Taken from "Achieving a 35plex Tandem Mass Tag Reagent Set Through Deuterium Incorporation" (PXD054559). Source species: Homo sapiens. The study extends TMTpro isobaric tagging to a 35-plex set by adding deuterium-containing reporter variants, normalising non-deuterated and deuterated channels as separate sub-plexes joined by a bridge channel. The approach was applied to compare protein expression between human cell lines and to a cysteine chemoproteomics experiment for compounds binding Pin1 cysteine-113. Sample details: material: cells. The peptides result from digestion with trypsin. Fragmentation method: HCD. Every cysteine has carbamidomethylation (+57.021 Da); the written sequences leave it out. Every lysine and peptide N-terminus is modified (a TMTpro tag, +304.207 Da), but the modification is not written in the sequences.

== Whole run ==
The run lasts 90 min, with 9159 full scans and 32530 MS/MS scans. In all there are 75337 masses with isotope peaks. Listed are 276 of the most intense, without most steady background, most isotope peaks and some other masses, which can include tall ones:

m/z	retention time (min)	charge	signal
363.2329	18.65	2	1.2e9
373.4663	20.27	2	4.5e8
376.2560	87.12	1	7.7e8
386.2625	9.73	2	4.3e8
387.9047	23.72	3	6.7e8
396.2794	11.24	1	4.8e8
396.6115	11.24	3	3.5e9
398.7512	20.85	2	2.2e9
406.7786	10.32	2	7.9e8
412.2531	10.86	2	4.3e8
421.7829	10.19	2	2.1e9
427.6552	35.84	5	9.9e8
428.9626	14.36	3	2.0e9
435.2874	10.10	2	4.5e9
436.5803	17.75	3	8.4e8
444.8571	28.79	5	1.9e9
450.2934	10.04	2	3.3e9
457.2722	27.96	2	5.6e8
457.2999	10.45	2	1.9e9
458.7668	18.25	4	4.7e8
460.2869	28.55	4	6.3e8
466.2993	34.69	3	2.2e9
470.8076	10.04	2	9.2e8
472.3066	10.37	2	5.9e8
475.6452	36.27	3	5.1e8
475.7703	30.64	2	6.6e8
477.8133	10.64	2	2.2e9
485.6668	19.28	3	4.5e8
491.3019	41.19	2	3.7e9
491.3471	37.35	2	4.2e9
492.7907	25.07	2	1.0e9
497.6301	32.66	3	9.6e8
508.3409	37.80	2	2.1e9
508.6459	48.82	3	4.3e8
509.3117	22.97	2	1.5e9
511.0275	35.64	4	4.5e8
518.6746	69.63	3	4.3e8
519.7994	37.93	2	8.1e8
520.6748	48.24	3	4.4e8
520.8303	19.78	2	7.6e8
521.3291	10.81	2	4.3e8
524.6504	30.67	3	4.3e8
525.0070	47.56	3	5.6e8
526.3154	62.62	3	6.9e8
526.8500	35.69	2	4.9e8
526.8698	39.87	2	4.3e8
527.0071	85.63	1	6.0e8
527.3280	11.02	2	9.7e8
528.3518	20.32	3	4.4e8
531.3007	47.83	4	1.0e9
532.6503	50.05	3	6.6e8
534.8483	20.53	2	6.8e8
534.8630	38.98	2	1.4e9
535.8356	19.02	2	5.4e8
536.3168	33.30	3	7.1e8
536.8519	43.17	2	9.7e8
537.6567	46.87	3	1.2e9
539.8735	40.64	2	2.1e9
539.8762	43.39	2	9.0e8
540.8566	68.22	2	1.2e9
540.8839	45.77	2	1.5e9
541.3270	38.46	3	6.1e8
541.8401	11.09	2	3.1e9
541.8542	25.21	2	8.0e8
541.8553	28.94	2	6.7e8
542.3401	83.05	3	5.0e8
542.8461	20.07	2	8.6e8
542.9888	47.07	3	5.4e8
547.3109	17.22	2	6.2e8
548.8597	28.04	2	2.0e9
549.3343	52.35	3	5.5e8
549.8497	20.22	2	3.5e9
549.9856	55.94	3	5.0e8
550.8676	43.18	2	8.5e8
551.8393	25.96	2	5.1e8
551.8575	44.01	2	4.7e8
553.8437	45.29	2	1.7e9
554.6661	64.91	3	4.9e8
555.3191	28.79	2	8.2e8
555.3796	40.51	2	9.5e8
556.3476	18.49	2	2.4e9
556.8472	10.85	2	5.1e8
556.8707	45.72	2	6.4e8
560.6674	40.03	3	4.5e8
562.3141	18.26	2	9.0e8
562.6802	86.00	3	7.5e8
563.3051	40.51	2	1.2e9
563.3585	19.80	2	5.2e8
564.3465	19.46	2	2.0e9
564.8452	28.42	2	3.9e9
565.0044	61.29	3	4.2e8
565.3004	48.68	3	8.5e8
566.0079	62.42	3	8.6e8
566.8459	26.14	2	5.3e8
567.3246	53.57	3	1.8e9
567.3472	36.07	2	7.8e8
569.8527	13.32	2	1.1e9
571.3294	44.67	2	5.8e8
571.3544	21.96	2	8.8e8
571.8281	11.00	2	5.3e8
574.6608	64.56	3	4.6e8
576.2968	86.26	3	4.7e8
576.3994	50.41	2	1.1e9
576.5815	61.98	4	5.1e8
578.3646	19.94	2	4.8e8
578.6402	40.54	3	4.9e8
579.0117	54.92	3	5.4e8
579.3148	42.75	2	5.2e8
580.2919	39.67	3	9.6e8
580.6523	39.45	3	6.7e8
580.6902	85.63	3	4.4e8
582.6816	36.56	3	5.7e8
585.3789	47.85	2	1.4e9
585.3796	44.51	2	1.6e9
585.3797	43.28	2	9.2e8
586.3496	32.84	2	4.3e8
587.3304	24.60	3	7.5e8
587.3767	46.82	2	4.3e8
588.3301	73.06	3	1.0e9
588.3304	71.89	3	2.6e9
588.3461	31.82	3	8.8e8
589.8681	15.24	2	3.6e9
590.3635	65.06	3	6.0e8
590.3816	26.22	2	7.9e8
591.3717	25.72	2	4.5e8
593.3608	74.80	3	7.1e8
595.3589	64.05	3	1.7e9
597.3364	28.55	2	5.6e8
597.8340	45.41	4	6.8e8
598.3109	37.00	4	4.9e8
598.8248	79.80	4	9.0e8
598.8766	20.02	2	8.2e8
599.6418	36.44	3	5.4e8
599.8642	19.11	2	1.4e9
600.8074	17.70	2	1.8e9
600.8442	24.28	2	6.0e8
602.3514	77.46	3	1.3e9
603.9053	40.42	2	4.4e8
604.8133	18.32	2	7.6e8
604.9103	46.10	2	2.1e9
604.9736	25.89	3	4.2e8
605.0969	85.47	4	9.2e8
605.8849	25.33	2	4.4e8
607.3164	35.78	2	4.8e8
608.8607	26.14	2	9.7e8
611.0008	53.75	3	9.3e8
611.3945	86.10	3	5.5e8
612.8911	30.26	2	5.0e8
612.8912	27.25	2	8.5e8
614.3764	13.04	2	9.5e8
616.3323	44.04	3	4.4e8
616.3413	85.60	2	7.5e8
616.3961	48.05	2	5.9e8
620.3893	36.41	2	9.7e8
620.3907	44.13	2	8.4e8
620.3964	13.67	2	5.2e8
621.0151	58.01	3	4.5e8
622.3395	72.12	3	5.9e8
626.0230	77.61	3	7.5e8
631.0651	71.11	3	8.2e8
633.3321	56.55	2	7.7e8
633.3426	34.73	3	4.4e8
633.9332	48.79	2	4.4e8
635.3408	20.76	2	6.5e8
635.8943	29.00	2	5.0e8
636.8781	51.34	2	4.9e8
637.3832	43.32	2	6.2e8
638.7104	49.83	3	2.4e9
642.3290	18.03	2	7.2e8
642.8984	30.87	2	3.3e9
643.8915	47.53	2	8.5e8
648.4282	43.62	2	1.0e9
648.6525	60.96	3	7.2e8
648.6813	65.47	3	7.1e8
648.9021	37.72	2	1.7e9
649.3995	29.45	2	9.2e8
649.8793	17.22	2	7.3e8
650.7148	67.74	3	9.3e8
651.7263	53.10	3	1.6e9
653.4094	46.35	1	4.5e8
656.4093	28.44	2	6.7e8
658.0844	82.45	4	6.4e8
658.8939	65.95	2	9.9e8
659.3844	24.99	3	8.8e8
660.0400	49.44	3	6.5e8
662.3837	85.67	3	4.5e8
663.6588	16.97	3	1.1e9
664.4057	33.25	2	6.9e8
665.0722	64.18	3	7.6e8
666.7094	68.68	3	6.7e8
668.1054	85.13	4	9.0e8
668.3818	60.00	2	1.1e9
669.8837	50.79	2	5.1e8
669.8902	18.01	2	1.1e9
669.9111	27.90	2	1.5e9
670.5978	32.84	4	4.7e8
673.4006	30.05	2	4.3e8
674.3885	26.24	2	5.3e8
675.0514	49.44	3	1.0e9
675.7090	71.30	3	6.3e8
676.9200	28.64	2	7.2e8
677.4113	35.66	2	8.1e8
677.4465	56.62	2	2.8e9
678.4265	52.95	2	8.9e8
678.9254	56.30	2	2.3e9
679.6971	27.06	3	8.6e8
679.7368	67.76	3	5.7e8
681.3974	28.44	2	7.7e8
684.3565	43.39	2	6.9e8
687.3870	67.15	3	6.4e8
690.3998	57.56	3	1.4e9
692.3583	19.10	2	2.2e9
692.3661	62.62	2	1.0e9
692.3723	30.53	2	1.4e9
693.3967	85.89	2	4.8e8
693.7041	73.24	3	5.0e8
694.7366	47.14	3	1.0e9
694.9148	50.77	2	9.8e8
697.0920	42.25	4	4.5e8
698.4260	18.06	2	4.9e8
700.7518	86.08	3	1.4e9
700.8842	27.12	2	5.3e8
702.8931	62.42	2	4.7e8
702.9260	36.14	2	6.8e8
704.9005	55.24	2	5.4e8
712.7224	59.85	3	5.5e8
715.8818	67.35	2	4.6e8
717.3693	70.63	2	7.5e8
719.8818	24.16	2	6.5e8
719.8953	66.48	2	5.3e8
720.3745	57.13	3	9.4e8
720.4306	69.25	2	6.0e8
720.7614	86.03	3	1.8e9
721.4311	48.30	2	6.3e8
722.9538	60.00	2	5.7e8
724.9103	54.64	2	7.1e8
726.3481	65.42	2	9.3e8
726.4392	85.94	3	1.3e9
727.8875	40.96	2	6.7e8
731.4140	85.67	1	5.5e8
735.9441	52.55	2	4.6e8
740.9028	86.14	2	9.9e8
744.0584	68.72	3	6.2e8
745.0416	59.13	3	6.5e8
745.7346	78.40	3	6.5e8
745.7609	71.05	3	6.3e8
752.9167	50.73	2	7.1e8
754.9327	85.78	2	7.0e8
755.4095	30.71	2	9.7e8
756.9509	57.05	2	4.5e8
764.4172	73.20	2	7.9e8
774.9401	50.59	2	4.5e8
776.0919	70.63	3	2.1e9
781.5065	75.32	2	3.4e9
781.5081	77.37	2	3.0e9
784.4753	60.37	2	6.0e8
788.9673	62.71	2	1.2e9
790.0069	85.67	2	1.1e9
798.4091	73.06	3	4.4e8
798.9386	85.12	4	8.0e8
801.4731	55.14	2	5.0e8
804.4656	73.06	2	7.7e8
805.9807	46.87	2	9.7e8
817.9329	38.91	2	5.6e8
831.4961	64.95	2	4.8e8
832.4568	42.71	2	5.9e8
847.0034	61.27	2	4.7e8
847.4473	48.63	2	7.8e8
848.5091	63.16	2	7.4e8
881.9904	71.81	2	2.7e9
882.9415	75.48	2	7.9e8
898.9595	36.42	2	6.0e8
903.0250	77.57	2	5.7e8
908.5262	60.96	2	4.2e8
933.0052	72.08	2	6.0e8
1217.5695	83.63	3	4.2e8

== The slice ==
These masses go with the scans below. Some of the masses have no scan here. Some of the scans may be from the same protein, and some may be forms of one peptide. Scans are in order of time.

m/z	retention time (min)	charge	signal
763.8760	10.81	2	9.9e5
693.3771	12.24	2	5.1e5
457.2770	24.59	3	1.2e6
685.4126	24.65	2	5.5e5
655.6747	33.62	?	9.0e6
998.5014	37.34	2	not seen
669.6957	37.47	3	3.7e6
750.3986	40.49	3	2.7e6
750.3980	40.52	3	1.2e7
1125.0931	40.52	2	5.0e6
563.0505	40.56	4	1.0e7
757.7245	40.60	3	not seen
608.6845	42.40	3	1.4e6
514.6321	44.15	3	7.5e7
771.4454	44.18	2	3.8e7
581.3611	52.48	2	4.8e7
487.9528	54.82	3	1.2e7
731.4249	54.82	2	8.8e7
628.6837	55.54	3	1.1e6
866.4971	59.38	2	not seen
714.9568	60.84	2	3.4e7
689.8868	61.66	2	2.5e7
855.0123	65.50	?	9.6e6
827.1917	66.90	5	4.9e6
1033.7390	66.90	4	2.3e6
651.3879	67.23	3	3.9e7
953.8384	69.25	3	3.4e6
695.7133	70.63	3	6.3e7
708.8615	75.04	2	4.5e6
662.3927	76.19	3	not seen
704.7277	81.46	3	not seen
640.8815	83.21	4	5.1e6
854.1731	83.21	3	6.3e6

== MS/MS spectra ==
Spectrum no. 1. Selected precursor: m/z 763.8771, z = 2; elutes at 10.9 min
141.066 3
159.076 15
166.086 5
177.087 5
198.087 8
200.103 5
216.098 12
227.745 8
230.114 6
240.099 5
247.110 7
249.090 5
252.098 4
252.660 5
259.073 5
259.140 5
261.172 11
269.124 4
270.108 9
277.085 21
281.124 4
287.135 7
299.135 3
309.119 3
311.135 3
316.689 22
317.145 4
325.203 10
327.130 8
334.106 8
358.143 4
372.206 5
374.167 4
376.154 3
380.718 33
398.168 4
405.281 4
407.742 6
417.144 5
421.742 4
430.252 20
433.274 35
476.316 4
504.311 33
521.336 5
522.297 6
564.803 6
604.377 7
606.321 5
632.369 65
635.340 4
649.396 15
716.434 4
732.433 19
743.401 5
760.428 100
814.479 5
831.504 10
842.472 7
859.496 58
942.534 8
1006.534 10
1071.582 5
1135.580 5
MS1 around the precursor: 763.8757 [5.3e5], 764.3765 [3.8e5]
Assigned peaks:
- b(4), 760.428
- b(3), 632.369
- b(5), 859.496
- b(1), 433.274
- b(2), 504.311
- int M[Oxidation]E, 277.085
- a(4), 732.433
- y(2)-H2O, 159.076
- y(3)-H2O, 216.098
- a(5), 831.504
- b(6), 1006.534
- int M[Oxidation]EG, 334.106
- b(6)-CH4SO, 942.534
- int GTGA, 287.135
- a(3), 604.377
- int VM[Oxidation], 247.110
- b(5)-NH3, 842.472
- int TGA, 230.114
- y(2), 177.087
- int M[Oxidation]E-H2O, 259.073
- b(4)-NH3, 743.401
- int M[Oxidation]E-CO, 249.090
- b(7)-CH4SO, 1071.582
- int AQ, 200.103
- b(7), 1135.580
- a(2), 476.316
- y(4)-H2O, 317.145
- y(5)-H2O, 374.167
- int VM[Oxidation]E-H2O, 358.143
- a(1), 405.281
- int VM[Oxidation]E, 376.154
Peptide matches:
* QAQQVM[Oxidation]EGTGAS	0.99
Source protein: CCR4-NOT transcription complex subunit 1 (CNOT1, A5YKK6)

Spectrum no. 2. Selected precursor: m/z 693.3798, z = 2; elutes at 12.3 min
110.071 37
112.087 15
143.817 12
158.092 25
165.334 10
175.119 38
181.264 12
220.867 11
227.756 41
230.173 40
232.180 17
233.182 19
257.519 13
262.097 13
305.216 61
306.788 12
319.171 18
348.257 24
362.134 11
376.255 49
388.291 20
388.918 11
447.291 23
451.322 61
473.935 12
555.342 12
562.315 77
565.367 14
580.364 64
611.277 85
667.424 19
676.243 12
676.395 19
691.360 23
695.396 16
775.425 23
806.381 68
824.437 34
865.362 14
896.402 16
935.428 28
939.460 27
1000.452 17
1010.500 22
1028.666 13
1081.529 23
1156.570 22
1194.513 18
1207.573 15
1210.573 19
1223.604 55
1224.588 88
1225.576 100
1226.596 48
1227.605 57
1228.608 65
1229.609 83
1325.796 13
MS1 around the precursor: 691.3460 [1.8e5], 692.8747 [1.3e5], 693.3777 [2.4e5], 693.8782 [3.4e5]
Assigned peaks:
- b(3), 562.315
- b(5), 806.381
- y(2), 580.364
- cleaved tag, 305.216
- y(1), 451.322
- b(1), 376.255
- y(4), 824.437
- b(6), 935.428
- y(5), 939.460
- a(1), 348.257
- b(4), 691.360
- b(2), 447.291
- y(6), 1010.500
- y(3), 695.396
Peptide matches:
* AADEDEK	0.90
Source protein: Cyclic AMP-dependent transcription factor ATF-7 (ATF7, P17544)

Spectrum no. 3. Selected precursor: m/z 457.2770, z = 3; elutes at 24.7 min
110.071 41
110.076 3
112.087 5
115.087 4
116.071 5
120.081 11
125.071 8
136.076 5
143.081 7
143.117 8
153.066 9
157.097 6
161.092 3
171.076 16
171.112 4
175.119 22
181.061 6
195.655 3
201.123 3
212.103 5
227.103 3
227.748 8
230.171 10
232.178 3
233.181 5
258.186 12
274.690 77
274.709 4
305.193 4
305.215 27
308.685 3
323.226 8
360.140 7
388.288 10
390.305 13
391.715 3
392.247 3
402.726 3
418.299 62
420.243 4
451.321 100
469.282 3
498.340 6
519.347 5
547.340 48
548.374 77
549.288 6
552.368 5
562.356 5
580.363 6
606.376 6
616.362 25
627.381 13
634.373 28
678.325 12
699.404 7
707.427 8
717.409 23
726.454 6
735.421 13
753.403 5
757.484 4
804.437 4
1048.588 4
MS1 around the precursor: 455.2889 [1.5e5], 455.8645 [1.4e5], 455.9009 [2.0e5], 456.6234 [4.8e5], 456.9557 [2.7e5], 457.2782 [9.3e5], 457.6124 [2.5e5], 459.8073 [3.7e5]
Assigned peaks:
- y(1), 451.321
- y(2), 548.374
- y(2) 2+, 274.690
- b(1), 418.299
- b(2), 547.340
- b(3), 634.373
- cleaved tag, 305.215
- b(3)-H2O, 616.362
- b(4)-H2O, 717.409
- b(4), 735.421
- a(1), 390.305
- a(4), 707.427
- a(3), 606.376
- a(2), 519.347
- b(5)-H2O, 804.437
Peptide matches:
* IESTSPK	0.85
* LESTSPK	0.10
Source protein: Exocyst complex component 6B (EXOC6B, Q9Y2D4) (or a close relative)

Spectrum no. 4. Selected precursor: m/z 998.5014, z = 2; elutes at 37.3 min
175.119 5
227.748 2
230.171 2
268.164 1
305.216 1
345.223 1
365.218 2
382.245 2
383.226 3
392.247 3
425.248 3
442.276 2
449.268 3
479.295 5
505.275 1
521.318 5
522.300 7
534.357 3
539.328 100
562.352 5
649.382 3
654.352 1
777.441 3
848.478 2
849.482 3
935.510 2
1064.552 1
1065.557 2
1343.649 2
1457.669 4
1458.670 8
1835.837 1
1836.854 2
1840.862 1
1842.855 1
Assigned peaks:
- y(5), 539.328
- y(5)-NH3, 522.300
- y(1), 175.119
- b(3), 562.352
- b(11), 1457.669
- b(2), 449.268
- b(1), 392.247
- b(5), 777.441
- y(4)-NH3, 425.248
- b(4), 649.382
- a(3), 534.357
- b(6) iso1, 849.482
- b(6), 848.478
- int PPGL, 365.218
- y(4), 442.276
- b(7), 935.510
- b(8) iso1, 1065.557
- y(6), 654.352
- cleaved tag, 305.216
- b(8), 1064.552
- int PGL, 268.164
- y(3), 345.223
Peptide matches:
* SGISQASEYDDPPGLR	0.99
Source protein: CCR4-NOT transcription complex subunit 1 (CNOT1, A5YKK6)

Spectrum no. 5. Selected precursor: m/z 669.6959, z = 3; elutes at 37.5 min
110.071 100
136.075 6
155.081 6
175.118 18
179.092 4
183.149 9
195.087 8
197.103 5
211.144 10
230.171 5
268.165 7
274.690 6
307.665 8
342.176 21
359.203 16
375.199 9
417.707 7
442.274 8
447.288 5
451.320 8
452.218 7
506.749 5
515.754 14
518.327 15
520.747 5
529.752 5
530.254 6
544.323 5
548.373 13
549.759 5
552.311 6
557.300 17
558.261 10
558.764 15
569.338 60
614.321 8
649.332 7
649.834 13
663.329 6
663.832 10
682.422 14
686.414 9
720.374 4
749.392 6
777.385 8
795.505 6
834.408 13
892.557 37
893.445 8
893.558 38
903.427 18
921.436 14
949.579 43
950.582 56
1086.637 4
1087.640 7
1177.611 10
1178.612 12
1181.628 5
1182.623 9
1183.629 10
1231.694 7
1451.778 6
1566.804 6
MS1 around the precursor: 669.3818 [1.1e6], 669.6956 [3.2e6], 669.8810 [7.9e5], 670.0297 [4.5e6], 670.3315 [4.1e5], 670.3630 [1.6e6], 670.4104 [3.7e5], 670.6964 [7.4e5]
Assigned peaks:
- imm H, 110.071
- y(5), 569.338
- y(9), 949.579
- y(8) iso1, 893.558
- y(8), 892.557
- y(3)-NH3, 342.176
- y(1), 175.118
- b(6)-H2O, 903.427
- b(2), 557.300
- y(3), 359.203
- b(6), 921.436
- y(6), 682.422
- b(5), 834.408
- b(8) 2+, 558.261
- int PL, 211.144
- int PL-CO, 183.149
- int HG, 195.087
- a(6), 893.445
- b(3), 614.321
- b(1), 442.274
- b(4), 777.385
- b(3) 2+, 307.665
- int GPL, 268.165
- b(6)-H2O 2+, 452.218
- b(5) 2+, 417.707
- a(4), 749.392
- y(7), 795.505
- imm Y, 136.075
- b(7) 2+ iso1, 530.254
- b(10) 2+, 663.329
- y(5)-NH3, 552.311
- int GP, 155.081
- b(7) 2+, 529.752
- b(7)-H2O 2+, 520.747
- y(10), 1086.637
Peptide matches:
* HDGYGSHGPLLPLPSR	0.99
Source protein: Heterogeneous nuclear ribonucleoprotein L-like (HNRNPLL, Q8WVV9)

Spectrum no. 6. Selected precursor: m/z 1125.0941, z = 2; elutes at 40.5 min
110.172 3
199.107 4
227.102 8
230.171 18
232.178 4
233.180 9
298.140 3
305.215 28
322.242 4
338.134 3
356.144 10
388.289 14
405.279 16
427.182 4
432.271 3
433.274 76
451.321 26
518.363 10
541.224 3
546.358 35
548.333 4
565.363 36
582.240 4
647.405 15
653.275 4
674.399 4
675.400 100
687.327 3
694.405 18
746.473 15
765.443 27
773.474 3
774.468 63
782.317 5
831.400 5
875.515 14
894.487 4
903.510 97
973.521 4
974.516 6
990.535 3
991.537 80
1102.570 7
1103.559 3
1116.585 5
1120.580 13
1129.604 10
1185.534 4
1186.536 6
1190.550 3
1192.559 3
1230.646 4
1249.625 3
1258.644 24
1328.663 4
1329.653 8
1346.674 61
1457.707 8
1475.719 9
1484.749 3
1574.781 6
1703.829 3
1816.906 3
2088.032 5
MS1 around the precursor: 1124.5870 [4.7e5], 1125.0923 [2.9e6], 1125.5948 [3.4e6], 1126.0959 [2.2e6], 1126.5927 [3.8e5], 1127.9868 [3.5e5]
Assigned peaks:
- b(3), 675.400
- b(5), 903.510
- y(6), 991.537
- b(1), 433.274
- b(4), 774.468
- y(9), 1346.674
- y(2), 565.363
- b(2), 546.358
- cleaved tag, 305.215
- y(4), 765.443
- y(1), 451.321
- b(8), 1258.644
- y(3), 694.405
- a(1), 405.279
- a(4), 746.473
- a(3), 647.405
- a(5), 875.515
- y(7), 1120.580
- b(7), 1129.604
- int EPE, 356.144
- a(2), 518.363
- y(10), 1475.719
- int EP, 227.102
- y(9)-NH3, 1329.653
- y(10)-H2O, 1457.707
- y(7)-H2O, 1102.570
- y(6)-NH3, 974.516
- y(11), 1574.781
- prec-NH3 2+, 1116.585
- int EPEA, 427.182
- y(9)-H2O, 1328.663
- y(6)-H2O, 973.521
- a(8), 1230.646
- y(2)-NH3, 548.333
- int PEEPEA, 653.275
- int EP-CO, 199.107
- y(5), 894.487
- int PEEPE, 582.240
- y(12), 1703.829
- y(7)-NH3, 1103.559
- int PEAEN, 541.224
- y(8), 1249.625
- y(13), 1816.906
- b(10), 1484.749
- int EPE-H2O, 338.134
- int PEA, 298.140
Peptide matches:
* QLEVEPEEPEAENK	0.99
Source protein: Lon protease homolog, mitochondrial (LONP1, P36776)

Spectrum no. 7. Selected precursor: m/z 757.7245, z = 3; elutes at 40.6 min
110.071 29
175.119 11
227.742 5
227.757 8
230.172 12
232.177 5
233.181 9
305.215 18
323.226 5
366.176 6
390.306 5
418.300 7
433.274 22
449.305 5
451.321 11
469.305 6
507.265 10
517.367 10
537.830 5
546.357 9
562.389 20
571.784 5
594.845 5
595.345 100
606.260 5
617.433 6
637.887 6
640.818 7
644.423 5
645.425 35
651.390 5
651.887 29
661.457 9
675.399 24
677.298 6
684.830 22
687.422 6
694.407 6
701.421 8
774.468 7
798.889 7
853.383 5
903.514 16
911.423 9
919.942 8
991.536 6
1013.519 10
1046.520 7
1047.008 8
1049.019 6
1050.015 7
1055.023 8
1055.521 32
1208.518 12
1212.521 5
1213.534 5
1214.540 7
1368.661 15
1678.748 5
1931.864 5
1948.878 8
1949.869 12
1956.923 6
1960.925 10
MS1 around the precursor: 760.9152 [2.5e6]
Compared with scan 6, this peptide measures about 21.98 Da heavier. Shared peaks include scan 6's b(1), b(2), b(3), b(4), b(5), y(1) and y(3). Shifted by that mass: that scan's y(6) to 1013.519, y(9) to 1368.661.
Assigned peaks:
- b(3), 675.399
- b(1), 433.274
- y(9) 2+, 684.830
- cleaved tag, 305.215
- b(5), 903.514
- y(9), 1368.661
- y(1), 451.321
- y(6) 2+, 507.265
- y(6), 1013.519
- b(2), 546.357
- y(13) 2+, 919.942
- b(4), 774.468
- y(11) 2+, 798.889
- y(3), 694.407
- y(7) 2+, 571.784
Peptide matches:
* QLEVEPEEPEAENK, carrying a sodium ion in place of a proton (+21.982 Da) at an undetermined site	0.90
Source protein: Lon protease homolog, mitochondrial (LONP1, P36776)

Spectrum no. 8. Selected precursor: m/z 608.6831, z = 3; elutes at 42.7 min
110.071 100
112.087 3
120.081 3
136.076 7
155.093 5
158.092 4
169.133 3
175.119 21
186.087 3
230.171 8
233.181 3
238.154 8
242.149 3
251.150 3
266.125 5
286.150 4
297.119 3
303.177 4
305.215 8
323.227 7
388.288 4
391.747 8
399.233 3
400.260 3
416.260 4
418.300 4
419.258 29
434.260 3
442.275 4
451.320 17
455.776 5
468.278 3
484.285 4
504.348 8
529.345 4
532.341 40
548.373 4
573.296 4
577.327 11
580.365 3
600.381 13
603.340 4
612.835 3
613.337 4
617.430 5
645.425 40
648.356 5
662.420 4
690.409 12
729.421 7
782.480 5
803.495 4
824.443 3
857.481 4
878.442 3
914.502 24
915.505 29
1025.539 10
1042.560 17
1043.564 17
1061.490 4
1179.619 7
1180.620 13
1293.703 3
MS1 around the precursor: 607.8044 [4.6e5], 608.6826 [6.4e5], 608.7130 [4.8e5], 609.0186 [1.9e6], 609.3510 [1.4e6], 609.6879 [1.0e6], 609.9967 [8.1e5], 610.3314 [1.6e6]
Assigned peaks:
- imm H, 110.071
- b(3), 645.425
- b(2), 532.341
- b(1), 419.258
- y(8), 914.502
- y(1), 175.119
- y(9) iso1, 1043.564
- y(9), 1042.560
- y(5), 600.381
- y(9)-NH3, 1025.539
- a(2), 504.348
- cleaved tag, 305.215
- b(4) 2+, 391.747
- y(6), 729.421
- y(10), 1179.619
- b(5) 2+, 455.776
- b(4), 782.480
- b(9) 2+, 648.356
- int HQ, 266.125
- a(3), 617.430
- y(1)-NH3, 158.092
- y(2), 303.177
- y(3), 416.260
- y(7), 857.481
- y(2)-NH3, 286.150
- b(6) 2+, 484.285
- y(4), 529.345
- b(8) 2+ iso1, 613.337
- y(3)-NH3, 399.233
- imm R-NH3, 112.087
- int LQ, 242.149
- b(8) 2+, 612.835
- int QG, 186.087
- int LH, 251.150
Peptide matches:
* NILHQGQEAILQR	0.99
Source protein: m7GpppX diphosphatase (DCPS, Q96C86)

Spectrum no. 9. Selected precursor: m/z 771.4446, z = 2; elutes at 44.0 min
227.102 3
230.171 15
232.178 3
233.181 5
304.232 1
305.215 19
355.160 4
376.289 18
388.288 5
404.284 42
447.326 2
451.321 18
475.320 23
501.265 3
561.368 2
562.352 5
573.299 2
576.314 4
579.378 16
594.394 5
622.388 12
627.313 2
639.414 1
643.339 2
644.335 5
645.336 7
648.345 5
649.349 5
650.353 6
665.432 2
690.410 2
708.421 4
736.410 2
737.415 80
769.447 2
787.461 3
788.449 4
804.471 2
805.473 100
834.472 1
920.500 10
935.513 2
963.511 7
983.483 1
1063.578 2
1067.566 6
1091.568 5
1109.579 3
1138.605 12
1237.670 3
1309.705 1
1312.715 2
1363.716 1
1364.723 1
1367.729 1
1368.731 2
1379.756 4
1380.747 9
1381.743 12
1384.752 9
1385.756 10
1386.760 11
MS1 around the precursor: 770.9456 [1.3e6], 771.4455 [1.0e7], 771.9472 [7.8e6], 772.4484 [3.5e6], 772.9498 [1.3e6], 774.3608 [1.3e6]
Assigned peaks:
- y(4), 805.473
- b(4), 737.415
- b(1), 404.284
- b(2), 475.320
- cleaved tag, 305.215
- a(1), 376.289
- y(1), 451.321
- y(2), 579.378
- b(3), 622.388
- y(7), 1138.605
- y(5), 920.500
- b(6), 963.511
- y(6), 1067.566
- y(2)-NH3, 562.352
- b(7), 1091.568
- a(3), 594.394
- y(3), 708.421
- int PEQ, 355.160
- y(4)-NH3, 788.449
- y(4)-H2O, 787.461
- int PE, 227.102
- y(3)-H2O, 690.410
- a(2), 447.326
- y(2)-H2O, 561.368
- a(6), 935.513
- a(7), 1063.578
- b(5), 834.472
Peptide matches:
* VAFDPEQK	0.99
Source protein: Ribosomal RNA processing protein 1 homolog B (RRP1B, Q14684)

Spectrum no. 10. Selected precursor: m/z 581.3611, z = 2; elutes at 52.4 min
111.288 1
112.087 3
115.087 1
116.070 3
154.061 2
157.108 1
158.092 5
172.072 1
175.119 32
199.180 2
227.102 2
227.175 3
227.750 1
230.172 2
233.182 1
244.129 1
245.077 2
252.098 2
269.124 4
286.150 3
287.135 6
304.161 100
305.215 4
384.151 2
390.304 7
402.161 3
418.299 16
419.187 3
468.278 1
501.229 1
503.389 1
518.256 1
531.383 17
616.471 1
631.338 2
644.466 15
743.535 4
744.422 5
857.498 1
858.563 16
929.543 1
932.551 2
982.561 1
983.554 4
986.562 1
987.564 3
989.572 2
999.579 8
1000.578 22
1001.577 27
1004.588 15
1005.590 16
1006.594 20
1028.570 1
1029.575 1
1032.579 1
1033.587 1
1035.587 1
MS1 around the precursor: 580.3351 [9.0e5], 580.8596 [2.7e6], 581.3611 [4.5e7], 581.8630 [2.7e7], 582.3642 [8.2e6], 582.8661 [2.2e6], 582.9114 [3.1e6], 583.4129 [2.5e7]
Assigned peaks:
- y(2), 304.161
- y(1), 175.119
- b(2), 531.383
- b(1), 418.299
- b(5), 858.563
- b(3), 644.466
- a(1), 390.304
- y(2)-NH3, 287.135
- y(6), 744.422
- y(1)-NH3, 158.092
- cleaved tag, 305.215
- b(4), 743.535
- y(2)-H2O, 286.150
- imm R-NH3, 112.087
- y(3)-NH3, 402.161
- int LL, 227.175
- y(3), 419.187
- y(5), 631.338
- int DE, 245.077
- int LL-CO, 199.180
- y(4), 518.256
- y(1)-H2O, 157.108
- a(3), 616.471
- y(4)-NH3, 501.229
- a(2), 503.389
Peptide matches:
* ILLVDER	0.99
Source protein: CCR4-NOT transcription complex subunit 1 (CNOT1, A5YKK6)

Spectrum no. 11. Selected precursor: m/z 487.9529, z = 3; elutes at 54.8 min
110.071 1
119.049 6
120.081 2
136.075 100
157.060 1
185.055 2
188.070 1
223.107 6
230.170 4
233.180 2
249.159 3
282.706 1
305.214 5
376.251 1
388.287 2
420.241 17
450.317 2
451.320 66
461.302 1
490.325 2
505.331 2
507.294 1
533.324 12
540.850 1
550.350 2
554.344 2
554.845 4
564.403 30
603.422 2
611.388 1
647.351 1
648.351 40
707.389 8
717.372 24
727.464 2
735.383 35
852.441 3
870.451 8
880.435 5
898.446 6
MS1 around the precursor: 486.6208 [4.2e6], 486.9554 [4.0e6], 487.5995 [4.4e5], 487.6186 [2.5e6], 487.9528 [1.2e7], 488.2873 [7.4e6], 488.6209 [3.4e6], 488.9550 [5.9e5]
Assigned peaks:
- imm Y, 136.075
- y(1), 451.320
- b(3), 648.351
- b(4), 735.383
- y(2), 564.403
- b(4)-H2O, 717.372
- b(1), 420.241
- b(2), 533.324
- a(5), 870.451
- a(4), 707.389
- b(5), 898.446
- cleaved tag, 305.214
- b(5)-H2O, 880.435
- y(3), 727.464
- a(2), 505.331
- y(2) 2+, 282.706
Peptide matches:
* DLDSYLK	0.98
Source protein: CCR4-NOT transcription complex subunit 1 (CNOT1, A5YKK6)

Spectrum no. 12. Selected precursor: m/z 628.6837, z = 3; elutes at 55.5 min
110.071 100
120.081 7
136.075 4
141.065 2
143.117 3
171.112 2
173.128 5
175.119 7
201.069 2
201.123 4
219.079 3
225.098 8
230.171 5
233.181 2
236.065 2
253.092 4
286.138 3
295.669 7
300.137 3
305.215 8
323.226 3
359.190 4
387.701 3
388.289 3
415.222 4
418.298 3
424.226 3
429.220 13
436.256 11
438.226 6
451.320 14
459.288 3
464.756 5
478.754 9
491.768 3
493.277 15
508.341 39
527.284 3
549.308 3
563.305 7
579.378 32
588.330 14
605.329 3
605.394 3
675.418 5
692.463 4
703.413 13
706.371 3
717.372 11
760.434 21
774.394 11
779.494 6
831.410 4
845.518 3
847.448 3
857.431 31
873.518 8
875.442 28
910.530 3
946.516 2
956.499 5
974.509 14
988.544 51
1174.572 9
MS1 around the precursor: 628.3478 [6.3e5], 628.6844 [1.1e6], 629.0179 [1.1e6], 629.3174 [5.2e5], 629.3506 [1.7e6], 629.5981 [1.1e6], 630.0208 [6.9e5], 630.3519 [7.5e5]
Assigned peaks:
- y(2), 508.341
- y(3), 579.378
- b(6)-H2O, 857.431
- b(6), 875.442
- y(1), 451.320
- b(3), 588.330
- b(7), 974.509
- b(4), 717.372
- b(5), 774.394
- b(9)-H2O, 1174.572
- cleaved tag, 305.215
- y(5), 779.494
- b(7)-H2O, 956.499
- y(4), 692.463
- a(6), 847.448
- b(2), 459.288
- y(6), 910.530
- a(7), 946.516
Peptide matches:
* PGEEGTVMSLAGK	0.99
Source protein: Mitochondrial import receptor subunit TOM40 homolog (TOMM40, O96008)

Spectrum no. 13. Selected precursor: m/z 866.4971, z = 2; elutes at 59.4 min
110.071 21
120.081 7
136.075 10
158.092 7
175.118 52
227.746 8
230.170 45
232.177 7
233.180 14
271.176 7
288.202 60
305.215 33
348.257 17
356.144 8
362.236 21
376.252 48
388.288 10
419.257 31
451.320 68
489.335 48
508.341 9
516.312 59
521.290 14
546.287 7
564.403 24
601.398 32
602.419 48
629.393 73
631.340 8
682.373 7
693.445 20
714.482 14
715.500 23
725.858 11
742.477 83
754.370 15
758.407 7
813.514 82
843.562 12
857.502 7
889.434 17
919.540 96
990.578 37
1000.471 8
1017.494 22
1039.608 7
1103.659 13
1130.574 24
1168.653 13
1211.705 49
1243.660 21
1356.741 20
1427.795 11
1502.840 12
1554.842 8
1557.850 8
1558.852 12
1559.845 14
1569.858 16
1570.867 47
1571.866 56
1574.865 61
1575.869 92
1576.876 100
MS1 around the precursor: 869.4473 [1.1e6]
Assigned peaks:
- y(2), 288.202
- y(4), 516.312
- y(1), 175.118
- b(3), 602.419
- b(2), 489.335
- b(1), 376.252
- cleaved tag, 305.215
- y(10), 1130.574
- b(4), 715.500
- y(9), 1017.494
- y(11), 1243.660
- y(12), 1356.741
- y(8), 889.434
- a(1), 348.257
- b(5), 843.562
- y(9)-NH3, 1000.471
- y(5), 631.340
- y(1)-NH3, 158.092
- y(2)-NH3, 271.176
- prec-H2O 2+, 857.502
Peptide matches:
* ALLIQGSNDVEIR	0.99
Source protein: Collagen alpha-1(II) chain (COL2A1, P02458)
Further peaks fit a co-eluting peptide: GGPILAPEEIK [z=2] - b(2) 419.257, y(1) 451.320, y(2) 564.403, b(4) 629.393, y(3) 693.445, b(5) 742.477, b(6) 813.514, y(5) 919.540, y(6) 990.578, b(8) 1039.608, y(7) 1103.659, b(9) 1168.653

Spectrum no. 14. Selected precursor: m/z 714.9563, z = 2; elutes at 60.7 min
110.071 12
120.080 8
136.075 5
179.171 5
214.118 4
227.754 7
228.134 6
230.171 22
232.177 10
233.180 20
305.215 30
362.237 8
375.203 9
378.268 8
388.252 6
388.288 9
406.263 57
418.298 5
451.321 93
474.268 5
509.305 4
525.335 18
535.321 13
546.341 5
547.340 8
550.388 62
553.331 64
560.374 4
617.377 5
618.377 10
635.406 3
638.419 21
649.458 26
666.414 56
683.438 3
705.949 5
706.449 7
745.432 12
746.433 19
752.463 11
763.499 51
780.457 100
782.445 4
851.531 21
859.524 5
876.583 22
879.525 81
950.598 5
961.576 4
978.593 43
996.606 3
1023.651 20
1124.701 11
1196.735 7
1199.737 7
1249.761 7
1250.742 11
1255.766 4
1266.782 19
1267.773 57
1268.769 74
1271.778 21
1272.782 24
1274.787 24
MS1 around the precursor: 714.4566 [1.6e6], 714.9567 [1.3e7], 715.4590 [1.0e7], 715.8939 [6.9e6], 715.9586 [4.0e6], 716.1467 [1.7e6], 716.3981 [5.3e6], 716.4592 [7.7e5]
Assigned peaks:
- b(4), 780.457
- y(1), 451.321
- b(5), 879.525
- b(2), 553.331
- y(2), 550.388
- b(1), 406.263
- b(3), 666.414
- y(4), 763.499
- b(6), 978.593
- cleaved tag, 305.215
- y(3), 649.458
- y(5), 876.583
- a(3), 638.419
- a(5), 851.531
- y(6), 1023.651
- a(2), 525.335
- b(2)-H2O, 535.321
- a(4), 752.463
- int FIN, 375.203
- a(1), 378.268
- imm F, 120.080
- prec-NH3 2+, 706.449
- int IN, 228.134
- a(6), 950.598
- prec-H2O 2+, 705.949
- int FINV, 474.268
- int NV, 214.118
- b(6)-NH3, 961.576
Peptide matches:
* TFINVVK	0.99
Source protein: Mitochondrial ornithine transporter 1 (SLC25A15, Q9Y619)

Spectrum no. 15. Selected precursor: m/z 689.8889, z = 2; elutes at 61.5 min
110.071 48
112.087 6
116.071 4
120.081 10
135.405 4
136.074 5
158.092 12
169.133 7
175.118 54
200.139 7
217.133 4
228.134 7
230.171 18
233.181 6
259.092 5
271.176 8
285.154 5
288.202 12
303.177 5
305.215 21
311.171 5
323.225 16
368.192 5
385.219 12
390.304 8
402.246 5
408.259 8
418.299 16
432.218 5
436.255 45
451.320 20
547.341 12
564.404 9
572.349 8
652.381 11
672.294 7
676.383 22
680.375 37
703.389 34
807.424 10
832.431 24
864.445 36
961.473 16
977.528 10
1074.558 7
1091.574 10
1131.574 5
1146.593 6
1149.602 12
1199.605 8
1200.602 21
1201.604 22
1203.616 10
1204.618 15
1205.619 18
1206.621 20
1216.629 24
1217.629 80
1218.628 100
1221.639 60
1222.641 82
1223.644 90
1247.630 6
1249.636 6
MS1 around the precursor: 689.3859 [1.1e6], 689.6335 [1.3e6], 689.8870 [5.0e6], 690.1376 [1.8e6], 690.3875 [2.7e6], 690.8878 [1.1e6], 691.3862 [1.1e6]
Assigned peaks:
- y(1), 175.118
- b(5), 864.445
- y(6), 703.389
- y(7), 832.431
- b(3), 676.383
- cleaved tag, 305.215
- y(8), 961.473
- b(1), 418.299
- y(2), 288.202
- y(3)-NH3, 385.219
- b(2), 547.341
- y(1)-NH3, 158.092
- b(7), 1091.574
- b(4), 807.424
- b(6), 977.528
- y(2)-NH3, 271.176
- a(1), 390.304
- y(5), 572.349
- imm R-NH3, 112.087
- y(3), 402.246
- int GLN, 285.154
Peptide matches:
* LEEMGLNLR	0.99
Source protein: Rab11 family-interacting protein 1 (RAB11FIP1, Q6WKZ4)

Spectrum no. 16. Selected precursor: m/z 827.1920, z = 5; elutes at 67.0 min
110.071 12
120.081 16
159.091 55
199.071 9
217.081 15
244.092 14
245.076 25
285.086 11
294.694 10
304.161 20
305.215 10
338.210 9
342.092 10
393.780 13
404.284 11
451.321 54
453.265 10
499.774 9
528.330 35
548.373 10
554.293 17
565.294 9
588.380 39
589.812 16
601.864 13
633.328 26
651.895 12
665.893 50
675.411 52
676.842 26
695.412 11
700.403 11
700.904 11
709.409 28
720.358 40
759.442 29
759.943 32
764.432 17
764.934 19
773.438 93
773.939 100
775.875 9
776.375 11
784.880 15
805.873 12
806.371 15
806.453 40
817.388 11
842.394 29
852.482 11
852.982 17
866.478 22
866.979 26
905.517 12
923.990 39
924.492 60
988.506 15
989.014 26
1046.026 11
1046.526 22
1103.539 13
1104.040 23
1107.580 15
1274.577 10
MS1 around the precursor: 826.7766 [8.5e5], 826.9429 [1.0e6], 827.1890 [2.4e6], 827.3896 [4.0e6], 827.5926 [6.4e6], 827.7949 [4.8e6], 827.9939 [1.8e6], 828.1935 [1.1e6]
Assigned peaks:
- b(11) 2+ iso1, 773.939
- b(11) 2+, 773.438
- b(13) 2+ iso1, 924.492
- imm W, 159.091
- y(1), 451.321
- y(3), 675.411
- b(9) 2+, 665.893
- y(11) 2+, 720.358
- y(4), 806.453
- y(2), 588.380
- b(13) 2+, 923.990
- b(7) 2+, 528.330
- y(13) 2+, 842.394
- b(10) 2+, 709.409
- b(12) 2+ iso1, 866.979
- b(14) 2+ iso1, 989.014
- y(10) 2+, 676.842
- y(9) 2+, 633.328
- int DE, 245.076
- b(16) 2+ iso1, 1104.040
- b(15) 2+ iso1, 1046.526
- b(12) 2+, 866.478
- b(11)-H2O 2+ iso1, 764.934
- b(11)-H2O 2+, 764.432
- y(7) 2+, 554.293
- y(8) 2+, 589.812
- imm F, 120.081
- int ES, 217.081
- y(7), 1107.580
- y(12) 2+, 784.880
- b(14) 2+, 988.506
- int NE, 244.092
- b(16) 2+, 1103.539
- b(8) 2+, 601.864
- b(4) 2+, 393.780
- y(5), 905.517
- imm H, 110.071
- b(10)-H2O 2+ iso1, 700.904
- b(1), 404.284
- b(15) 2+, 1046.026
- y(12)-NH3 2+, 776.375
- b(10)-H2O 2+, 700.403
- cleaved tag, 305.215
- y(2) 2+, 294.694
- y(5) 2+, 453.265
- y(12)-H2O 2+, 775.875
- y(3) 2+, 338.210
- int ES-H2O, 199.071
Peptide matches:
* VLLRPGDFQSQWDEDDNEDESSSASDVMSHK	0.99
Source protein: Rab11 family-interacting protein 1 (RAB11FIP1, Q6WKZ4)

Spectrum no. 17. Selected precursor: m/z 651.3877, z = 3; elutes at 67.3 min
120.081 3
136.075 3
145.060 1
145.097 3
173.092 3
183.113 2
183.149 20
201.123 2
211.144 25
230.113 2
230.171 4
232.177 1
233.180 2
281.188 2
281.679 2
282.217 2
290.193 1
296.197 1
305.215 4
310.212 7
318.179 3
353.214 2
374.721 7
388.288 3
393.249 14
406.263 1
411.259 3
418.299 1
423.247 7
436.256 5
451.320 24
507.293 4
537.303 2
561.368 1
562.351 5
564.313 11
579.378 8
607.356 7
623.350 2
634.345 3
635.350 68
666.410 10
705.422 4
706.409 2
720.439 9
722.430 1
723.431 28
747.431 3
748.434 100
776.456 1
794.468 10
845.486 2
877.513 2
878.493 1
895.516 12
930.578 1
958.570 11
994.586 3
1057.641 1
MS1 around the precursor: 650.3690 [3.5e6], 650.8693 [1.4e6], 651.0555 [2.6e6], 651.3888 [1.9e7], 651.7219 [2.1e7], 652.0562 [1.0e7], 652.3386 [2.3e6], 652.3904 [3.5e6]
Assigned peaks:
- b(5), 748.434
- b(4), 635.350
- y(4), 723.431
- int IP, 211.144
- y(1), 451.320
- int IP-CO, 183.149
- y(6), 895.516
- b(7), 958.570
- b(3), 564.313
- y(5), 794.468
- y(3), 666.410
- a(5), 720.439
- y(2), 579.378
- a(4), 607.356
- int PLV, 310.212
- b(1), 436.256
- y(2)-NH3, 562.351
- cleaved tag, 305.215
- b(2), 507.293
- y(4)-H2O, 705.422
- int TA-CO, 145.097
- int TA, 173.092
- int PLVT, 411.259
- y(7), 994.586
- y(4)-H2O 2+, 353.214
- y(6)-H2O, 877.513
- int VT-H2O, 183.113
- y(4)-NH3, 706.409
- int VT, 201.123
- int TAG, 230.113
- y(2)-NH3 2+, 281.679
- b(6), 845.486
- y(2)-H2O, 561.368
- y(2) 2+, 290.193
- a(7), 930.578
- y(5)-H2O, 776.456
- b(8), 1057.641
- y(6)-NH3, 878.493
- int GS, 145.060
Peptide matches:
* MAGAIPLVTAGSQK	0.99
Source protein: Quinone oxidoreductase PIG3 (TP53I3, Q53FA7)

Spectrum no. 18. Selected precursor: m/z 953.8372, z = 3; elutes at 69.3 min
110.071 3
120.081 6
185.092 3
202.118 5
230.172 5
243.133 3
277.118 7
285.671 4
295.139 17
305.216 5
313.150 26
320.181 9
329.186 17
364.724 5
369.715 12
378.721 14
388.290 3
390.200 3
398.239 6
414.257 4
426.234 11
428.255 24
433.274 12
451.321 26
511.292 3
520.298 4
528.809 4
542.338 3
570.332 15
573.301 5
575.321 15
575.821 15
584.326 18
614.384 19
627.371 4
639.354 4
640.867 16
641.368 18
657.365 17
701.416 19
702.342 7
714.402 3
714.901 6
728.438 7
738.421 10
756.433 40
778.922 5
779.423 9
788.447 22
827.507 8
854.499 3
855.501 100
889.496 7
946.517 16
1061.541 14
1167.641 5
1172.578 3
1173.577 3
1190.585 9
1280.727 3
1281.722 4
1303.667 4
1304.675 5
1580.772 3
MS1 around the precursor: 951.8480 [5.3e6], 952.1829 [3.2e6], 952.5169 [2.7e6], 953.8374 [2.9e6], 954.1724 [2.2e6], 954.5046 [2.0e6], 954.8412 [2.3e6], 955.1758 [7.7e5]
Assigned peaks:
- b(5), 855.501
- b(4), 756.433
- int PSQ, 313.150
- y(1), 451.321
- b(5) 2+, 428.255
- y(4), 788.447
- y(3), 701.416
- y(2), 614.384
- b(8) 2+, 584.326
- b(9) 2+ iso1, 641.368
- b(3), 657.365
- b(3) 2+, 329.186
- int PSQ-H2O, 295.139
- b(9) 2+, 640.867
- y(6), 946.517
- b(8)-H2O 2+ iso1, 575.821
- b(8)-H2O 2+, 575.321
- b(2), 570.332
- b(4) 2+, 378.721
- y(7), 1061.541
- b(1), 433.274
- b(4)-H2O 2+, 369.715
- int PSQI, 426.234
- b(4)-H2O, 738.421
- b(3)-H2O 2+, 320.181
- y(8), 1190.585
- b(11) 2+ iso1, 779.423
- a(5), 827.507
- a(4), 728.438
- int FE, 277.118
- int PSQIFE, 702.342
- y(5), 889.496
- b(10) 2+ iso1, 714.901
- imm F, 120.081
- b(11) 2+, 778.922
- b(8), 1167.641
- int PSQIF, 573.301
- y(9) iso1, 1304.675
- cleaved tag, 305.216
- y(9), 1303.667
- b(3)-H2O, 639.354
- b(9) iso1, 1281.722
- b(2) 2+, 285.671
- b(7) 2+, 520.298
- b(10) 2+, 714.402
- imm H, 110.071
- b(7)-H2O 2+, 511.292
- int IFE, 390.200
- y(8)-H2O iso1, 1173.577
- y(8)-H2O, 1172.578
- int EL, 243.133
- a(2), 542.338
- int PS, 185.092
- b(9), 1280.727
Peptide matches:
* QHSVVPSQIFELEDGTSSYK	0.99
Source protein: Heterogeneous nuclear ribonucleoprotein L-like (HNRNPLL, Q8WVV9)

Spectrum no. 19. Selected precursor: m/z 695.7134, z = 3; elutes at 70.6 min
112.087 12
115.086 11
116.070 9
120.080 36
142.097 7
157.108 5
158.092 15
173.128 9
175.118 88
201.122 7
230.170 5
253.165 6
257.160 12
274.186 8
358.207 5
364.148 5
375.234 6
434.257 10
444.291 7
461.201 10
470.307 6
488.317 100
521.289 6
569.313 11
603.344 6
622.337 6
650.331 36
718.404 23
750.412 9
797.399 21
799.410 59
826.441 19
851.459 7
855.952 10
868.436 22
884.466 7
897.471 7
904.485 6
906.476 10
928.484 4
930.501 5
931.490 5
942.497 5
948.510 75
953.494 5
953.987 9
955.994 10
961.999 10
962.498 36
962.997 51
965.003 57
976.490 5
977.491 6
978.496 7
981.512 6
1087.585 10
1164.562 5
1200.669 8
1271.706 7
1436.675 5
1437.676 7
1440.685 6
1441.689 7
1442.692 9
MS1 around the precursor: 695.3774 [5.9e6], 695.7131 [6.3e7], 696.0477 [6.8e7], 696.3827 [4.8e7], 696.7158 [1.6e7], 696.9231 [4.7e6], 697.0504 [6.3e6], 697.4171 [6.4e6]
Assigned peaks:
- y(4), 488.317
- y(1), 175.118
- y(8), 948.510
- b(11) 2+, 799.410
- imm F, 120.080
- b(3), 650.331
- y(12) 2+, 718.404
- b(5), 868.436
- b(4), 797.399
- y(14) 2+, 826.441
- y(1)-NH3, 158.092
- y(2)-NH3, 257.160
- imm R-NH3, 112.087
- b(7) 2+, 569.313
- int PTFD, 461.201
- b(1), 434.257
- y(9)-NH3, 1087.585
- b(12) 2+, 855.952
- b(13) 2+, 906.476
- y(6), 750.412
- int TV-CO, 173.128
- y(2), 274.186
- y(10)-NH3, 1200.669
- y(7), 851.459
- b(13)-H2O 2+, 897.471
- y(11)-NH3, 1271.706
- int TV, 201.122
- y(5), 603.344
- y(3), 375.234
- b(2), 521.289
- b(6), 981.512
- a(3), 622.337
- y(4)-H2O, 470.307
- y(3)-NH3, 358.207
- y(8)-NH3, 931.490
- y(8)-H2O, 930.501
- int SEF, 364.148
- y(1)-H2O, 157.108
Peptide matches:
* ESEFALRPTFDLTVR	0.99
Source protein: E3 ISG15--protein ligase HERC5 (HERC5, Q9UII4)

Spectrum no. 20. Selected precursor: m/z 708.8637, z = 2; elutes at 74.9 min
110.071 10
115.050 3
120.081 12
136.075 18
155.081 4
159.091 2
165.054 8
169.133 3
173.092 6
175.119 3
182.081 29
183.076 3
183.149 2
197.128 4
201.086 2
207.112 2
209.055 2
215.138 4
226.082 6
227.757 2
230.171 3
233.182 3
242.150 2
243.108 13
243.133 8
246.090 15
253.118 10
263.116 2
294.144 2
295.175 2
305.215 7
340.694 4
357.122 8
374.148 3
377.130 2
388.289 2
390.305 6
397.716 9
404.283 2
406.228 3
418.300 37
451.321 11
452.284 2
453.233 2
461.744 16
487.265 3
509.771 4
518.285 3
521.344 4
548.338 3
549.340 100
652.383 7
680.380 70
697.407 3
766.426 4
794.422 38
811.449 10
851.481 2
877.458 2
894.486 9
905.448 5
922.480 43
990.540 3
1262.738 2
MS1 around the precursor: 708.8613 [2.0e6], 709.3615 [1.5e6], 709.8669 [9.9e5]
Assigned peaks:
- b(2), 549.340
- b(3), 680.380
- b(5), 922.480
- b(4), 794.422
- b(1), 418.300
- y(1), 182.081
- imm Y, 136.075
- int MN, 246.090
- int NQ, 243.108
- y(2), 253.118
- a(5), 894.486
- int LE, 243.133
- cleaved tag, 305.215
- a(3), 652.383
- int EA-CO, 173.092
- a(1), 390.305
- b(5)-NH3, 905.448
- int LE-CO, 215.138
- a(4), 766.426
- a(2), 521.344
- int MNQ, 374.148
- int EA-H2O, 183.076
- int MMN, 377.130
- int EA, 201.086
- int QL, 242.150
Peptide matches:
* LMMNQLEAY	0.95
Source protein: Mitochondrial ornithine transporter 1 (SLC25A15, Q9Y619)

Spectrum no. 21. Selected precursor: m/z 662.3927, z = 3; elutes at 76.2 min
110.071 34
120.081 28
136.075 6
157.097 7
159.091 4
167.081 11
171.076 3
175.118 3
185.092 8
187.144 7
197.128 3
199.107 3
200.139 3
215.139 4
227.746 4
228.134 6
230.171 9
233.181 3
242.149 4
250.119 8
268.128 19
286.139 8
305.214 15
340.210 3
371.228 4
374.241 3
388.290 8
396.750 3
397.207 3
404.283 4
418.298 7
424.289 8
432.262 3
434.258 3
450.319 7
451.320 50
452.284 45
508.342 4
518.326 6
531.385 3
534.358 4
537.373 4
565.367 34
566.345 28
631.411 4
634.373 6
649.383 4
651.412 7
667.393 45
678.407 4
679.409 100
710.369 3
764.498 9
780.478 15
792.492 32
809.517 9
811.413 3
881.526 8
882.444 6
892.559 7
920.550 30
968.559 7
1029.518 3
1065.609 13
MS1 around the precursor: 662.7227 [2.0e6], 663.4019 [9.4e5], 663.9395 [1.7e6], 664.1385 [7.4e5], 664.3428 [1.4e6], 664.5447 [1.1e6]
Assigned peaks:
- b(3), 679.409
- y(1), 451.320
- b(1), 452.284
- y(3), 667.393
- b(2), 565.367
- b(4), 792.492
- b(5), 920.550
- y(2), 566.345
- imm F, 120.081
- int PST-H2O, 268.128
- y(4), 780.478
- cleaved tag, 305.214
- y(7), 1065.609
- int PS-H2O, 167.081
- a(4), 764.498
- int PST, 286.139
- y(5), 881.526
- a(1), 424.289
- int PS, 185.092
- y(6), 968.559
- int PS-CO, 157.097
- a(3), 651.412
- int TL-CO, 187.144
- a(5), 892.559
- int IN, 228.134
- int TL, 215.139
- int LQ, 242.149
- y(3)-H2O, 649.383
- a(2), 537.373
- int IN-CO, 200.139
- int TL-H2O, 197.128
- y(5)-H2O 2+, 432.262
Peptide matches:
* FINLQPSTLTDK	0.99
Source protein: Outer mitochondrial transmembrane helix translocase (ATAD1, Q8NBU5)

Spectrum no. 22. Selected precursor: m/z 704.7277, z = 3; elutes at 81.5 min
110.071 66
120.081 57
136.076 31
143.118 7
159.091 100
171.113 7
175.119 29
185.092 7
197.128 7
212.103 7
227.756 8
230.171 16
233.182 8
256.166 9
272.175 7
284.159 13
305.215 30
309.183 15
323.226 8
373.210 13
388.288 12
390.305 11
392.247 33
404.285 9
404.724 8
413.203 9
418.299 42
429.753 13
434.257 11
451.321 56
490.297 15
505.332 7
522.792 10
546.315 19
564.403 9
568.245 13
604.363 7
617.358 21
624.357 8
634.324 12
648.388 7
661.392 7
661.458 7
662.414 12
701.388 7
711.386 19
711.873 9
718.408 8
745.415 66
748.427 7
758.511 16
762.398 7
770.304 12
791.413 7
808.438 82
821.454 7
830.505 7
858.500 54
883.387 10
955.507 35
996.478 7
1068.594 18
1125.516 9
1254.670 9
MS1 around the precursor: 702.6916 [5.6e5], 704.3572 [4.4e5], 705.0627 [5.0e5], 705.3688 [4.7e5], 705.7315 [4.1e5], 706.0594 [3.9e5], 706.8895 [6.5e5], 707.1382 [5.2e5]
Assigned peaks:
- imm W, 159.091
- y(8), 808.438
- b(5), 745.415
- imm H, 110.071
- imm F, 120.081
- b(6), 858.500
- y(9), 955.507
- b(1), 392.247
- cleaved tag, 305.215
- y(1), 175.119
- b(4), 617.358
- y(7), 711.386
- b(3), 546.315
- y(10), 1068.594
- y(11), 1254.670
- y(6), 624.357
- y(8) 2+, 404.724
- y(8)-NH3, 791.413
- a(6), 830.505
- int GL-CO, 143.118
- int PS, 185.092
- int GL, 171.113
Peptide matches:
* SPGAQLWLFPSAAGLHR	0.99
Source protein: E3 ISG15--protein ligase HERC5 (HERC5, Q9UII4)

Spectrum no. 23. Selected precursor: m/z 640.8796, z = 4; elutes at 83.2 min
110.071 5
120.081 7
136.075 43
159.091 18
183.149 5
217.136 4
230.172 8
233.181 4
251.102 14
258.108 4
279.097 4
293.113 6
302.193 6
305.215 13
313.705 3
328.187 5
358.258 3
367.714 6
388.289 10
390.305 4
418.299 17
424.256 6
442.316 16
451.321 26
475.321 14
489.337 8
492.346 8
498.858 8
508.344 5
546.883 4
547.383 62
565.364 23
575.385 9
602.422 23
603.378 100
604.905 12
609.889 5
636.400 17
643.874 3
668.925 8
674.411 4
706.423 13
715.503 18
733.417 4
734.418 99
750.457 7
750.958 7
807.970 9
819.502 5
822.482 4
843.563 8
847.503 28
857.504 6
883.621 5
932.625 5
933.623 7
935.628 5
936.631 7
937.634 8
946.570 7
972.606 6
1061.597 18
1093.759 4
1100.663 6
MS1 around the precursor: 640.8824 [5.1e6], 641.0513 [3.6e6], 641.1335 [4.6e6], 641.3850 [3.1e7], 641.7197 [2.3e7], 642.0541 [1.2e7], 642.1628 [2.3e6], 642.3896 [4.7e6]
Assigned peaks:
- b(3), 603.378
- b(4), 734.418
- y(4) 2+, 547.383
- imm Y, 136.075
- b(5), 847.503
- y(1), 451.321
- b(7), 1061.597
- b(1), 418.299
- y(2) 2+, 442.316
- int DY-CO, 251.102
- b(2), 475.321
- cleaved tag, 305.215
- a(4), 706.423
- a(3), 575.385
- y(8) 2+, 807.970
- y(6) 2+, 668.925
- y(3) 2+, 498.858
- y(7) 2+ iso1, 750.958
- y(7) 2+, 750.457
- b(6), 946.570
- int YE, 293.113
- y(9) 2+, 857.504
- a(5), 819.502
- int IVD, 328.187
- y(2), 883.621
- int DY, 279.097
- a(1), 390.305
- y(4), 1093.759
Peptide matches:
* LGQMIVDYENPLKK	0.99
Source protein: Nck-associated protein 1 (NCKAP1, Q9Y2A7)
Further peaks fit a co-eluting peptide: LALLQEQWAGGK [z=3] - b(2) 489.337, y(2) 508.344, y(3) 565.364, b(3) 602.422, y(4) 636.400, b(4) 715.503, y(5) 822.482, b(5) 843.563, b(6) 972.606, b(7) 1100.663

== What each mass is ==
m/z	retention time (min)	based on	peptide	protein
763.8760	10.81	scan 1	QAQQVM[Oxidation]EGTGAS	CNOT1
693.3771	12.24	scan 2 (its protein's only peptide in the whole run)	AADEDEK	ATF7 (rests on one peptide)
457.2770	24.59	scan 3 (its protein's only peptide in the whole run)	IESTSPK	EXOC6B (or a close relative) (rests on one peptide)
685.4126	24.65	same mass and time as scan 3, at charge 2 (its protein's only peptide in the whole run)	IESTSPK	EXOC6B (or a close relative) (rests on one peptide)
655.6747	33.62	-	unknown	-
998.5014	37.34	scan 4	SGISQASEYDDPPGLR	CNOT1
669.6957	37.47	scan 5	HDGYGSHGPLLPLPSR	HNRNPLL
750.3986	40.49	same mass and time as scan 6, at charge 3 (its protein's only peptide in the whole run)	QLEVEPEEPEAENK	LONP1 (rests on one peptide)
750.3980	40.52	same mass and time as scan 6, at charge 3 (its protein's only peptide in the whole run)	QLEVEPEEPEAENK	LONP1 (rests on one peptide)
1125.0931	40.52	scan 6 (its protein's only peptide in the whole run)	QLEVEPEEPEAENK	LONP1 (rests on one peptide)
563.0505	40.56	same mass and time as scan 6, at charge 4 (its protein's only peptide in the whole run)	QLEVEPEEPEAENK	LONP1 (rests on one peptide)
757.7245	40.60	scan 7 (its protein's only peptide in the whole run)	QLEVEPEEPEAENK with a sodium ion in place of a proton (+21.982 Da) (unlocalised)	LONP1 (rests on one peptide)
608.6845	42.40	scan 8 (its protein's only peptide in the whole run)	NILHQGQEAILQR	DCPS (rests on one peptide)
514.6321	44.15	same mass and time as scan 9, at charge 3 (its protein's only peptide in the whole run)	VAFDPEQK	RRP1B (rests on one peptide)
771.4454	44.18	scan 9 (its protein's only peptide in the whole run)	VAFDPEQK	RRP1B (rests on one peptide)
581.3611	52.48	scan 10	ILLVDER	CNOT1
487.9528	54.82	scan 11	DLDSYLK	CNOT1
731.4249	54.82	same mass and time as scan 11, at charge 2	DLDSYLK	CNOT1
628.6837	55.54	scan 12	PGEEGTVMSLAGK	TOMM40
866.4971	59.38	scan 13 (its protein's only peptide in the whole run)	ALLIQGSNDVEIR	COL2A1 (rests on one peptide)
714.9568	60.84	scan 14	TFINVVK	SLC25A15
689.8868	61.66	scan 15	LEEMGLNLR	RAB11FIP1
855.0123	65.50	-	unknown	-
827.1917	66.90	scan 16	VLLRPGDFQSQWDEDDNEDESSSASDVMSHK	RAB11FIP1
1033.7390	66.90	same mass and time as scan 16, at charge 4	VLLRPGDFQSQWDEDDNEDESSSASDVMSHK	RAB11FIP1
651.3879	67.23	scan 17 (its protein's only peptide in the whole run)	MAGAIPLVTAGSQK	TP53I3 (rests on one peptide)
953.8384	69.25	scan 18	QHSVVPSQIFELEDGTSSYK	HNRNPLL
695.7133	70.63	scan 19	ESEFALRPTFDLTVR	HERC5
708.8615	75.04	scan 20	LMMNQLEAY	SLC25A15
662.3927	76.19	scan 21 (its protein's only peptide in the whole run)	FINLQPSTLTDK	ATAD1 (rests on one peptide)
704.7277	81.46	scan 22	SPGAQLWLFPSAAGLHR	HERC5
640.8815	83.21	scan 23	LGQMIVDYENPLKK	NCKAP1
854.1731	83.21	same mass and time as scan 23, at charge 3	LGQMIVDYENPLKK	NCKAP1

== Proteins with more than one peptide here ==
- Scans 1, 4, 10 and 11: 4 peptides of CCR4-NOT transcription complex subunit 1 (CNOT1, A5YKK6). These scans cover residues 1768-1774, 1834-1849, 2179-2185 and 2365-2376 of its 2376 residues.
- Scans 5 and 18: 2 peptides of Heterogeneous nuclear ribonucleoprotein L-like (HNRNPLL, Q8WVV9). These scans cover residues 288-303 and 409-428 of its 542 residues.
- Scans 14 and 20: 2 peptides of Mitochondrial ornithine transporter 1 (SLC25A15, Q9Y619). These scans cover residues 252-258 and 293-301 of its 301 residues.
- Scans 15 and 16: 2 peptides of Rab11 family-interacting protein 1 (RAB11FIP1, Q6WKZ4). These scans cover residues 246-276 and 791-799 of its 1283 residues.
- Scans 19 and 22: 2 peptides of E3 ISG15--protein ligase HERC5 (HERC5, Q9UII4). These scans cover residues 28-44 and 672-686 of its 1024 residues.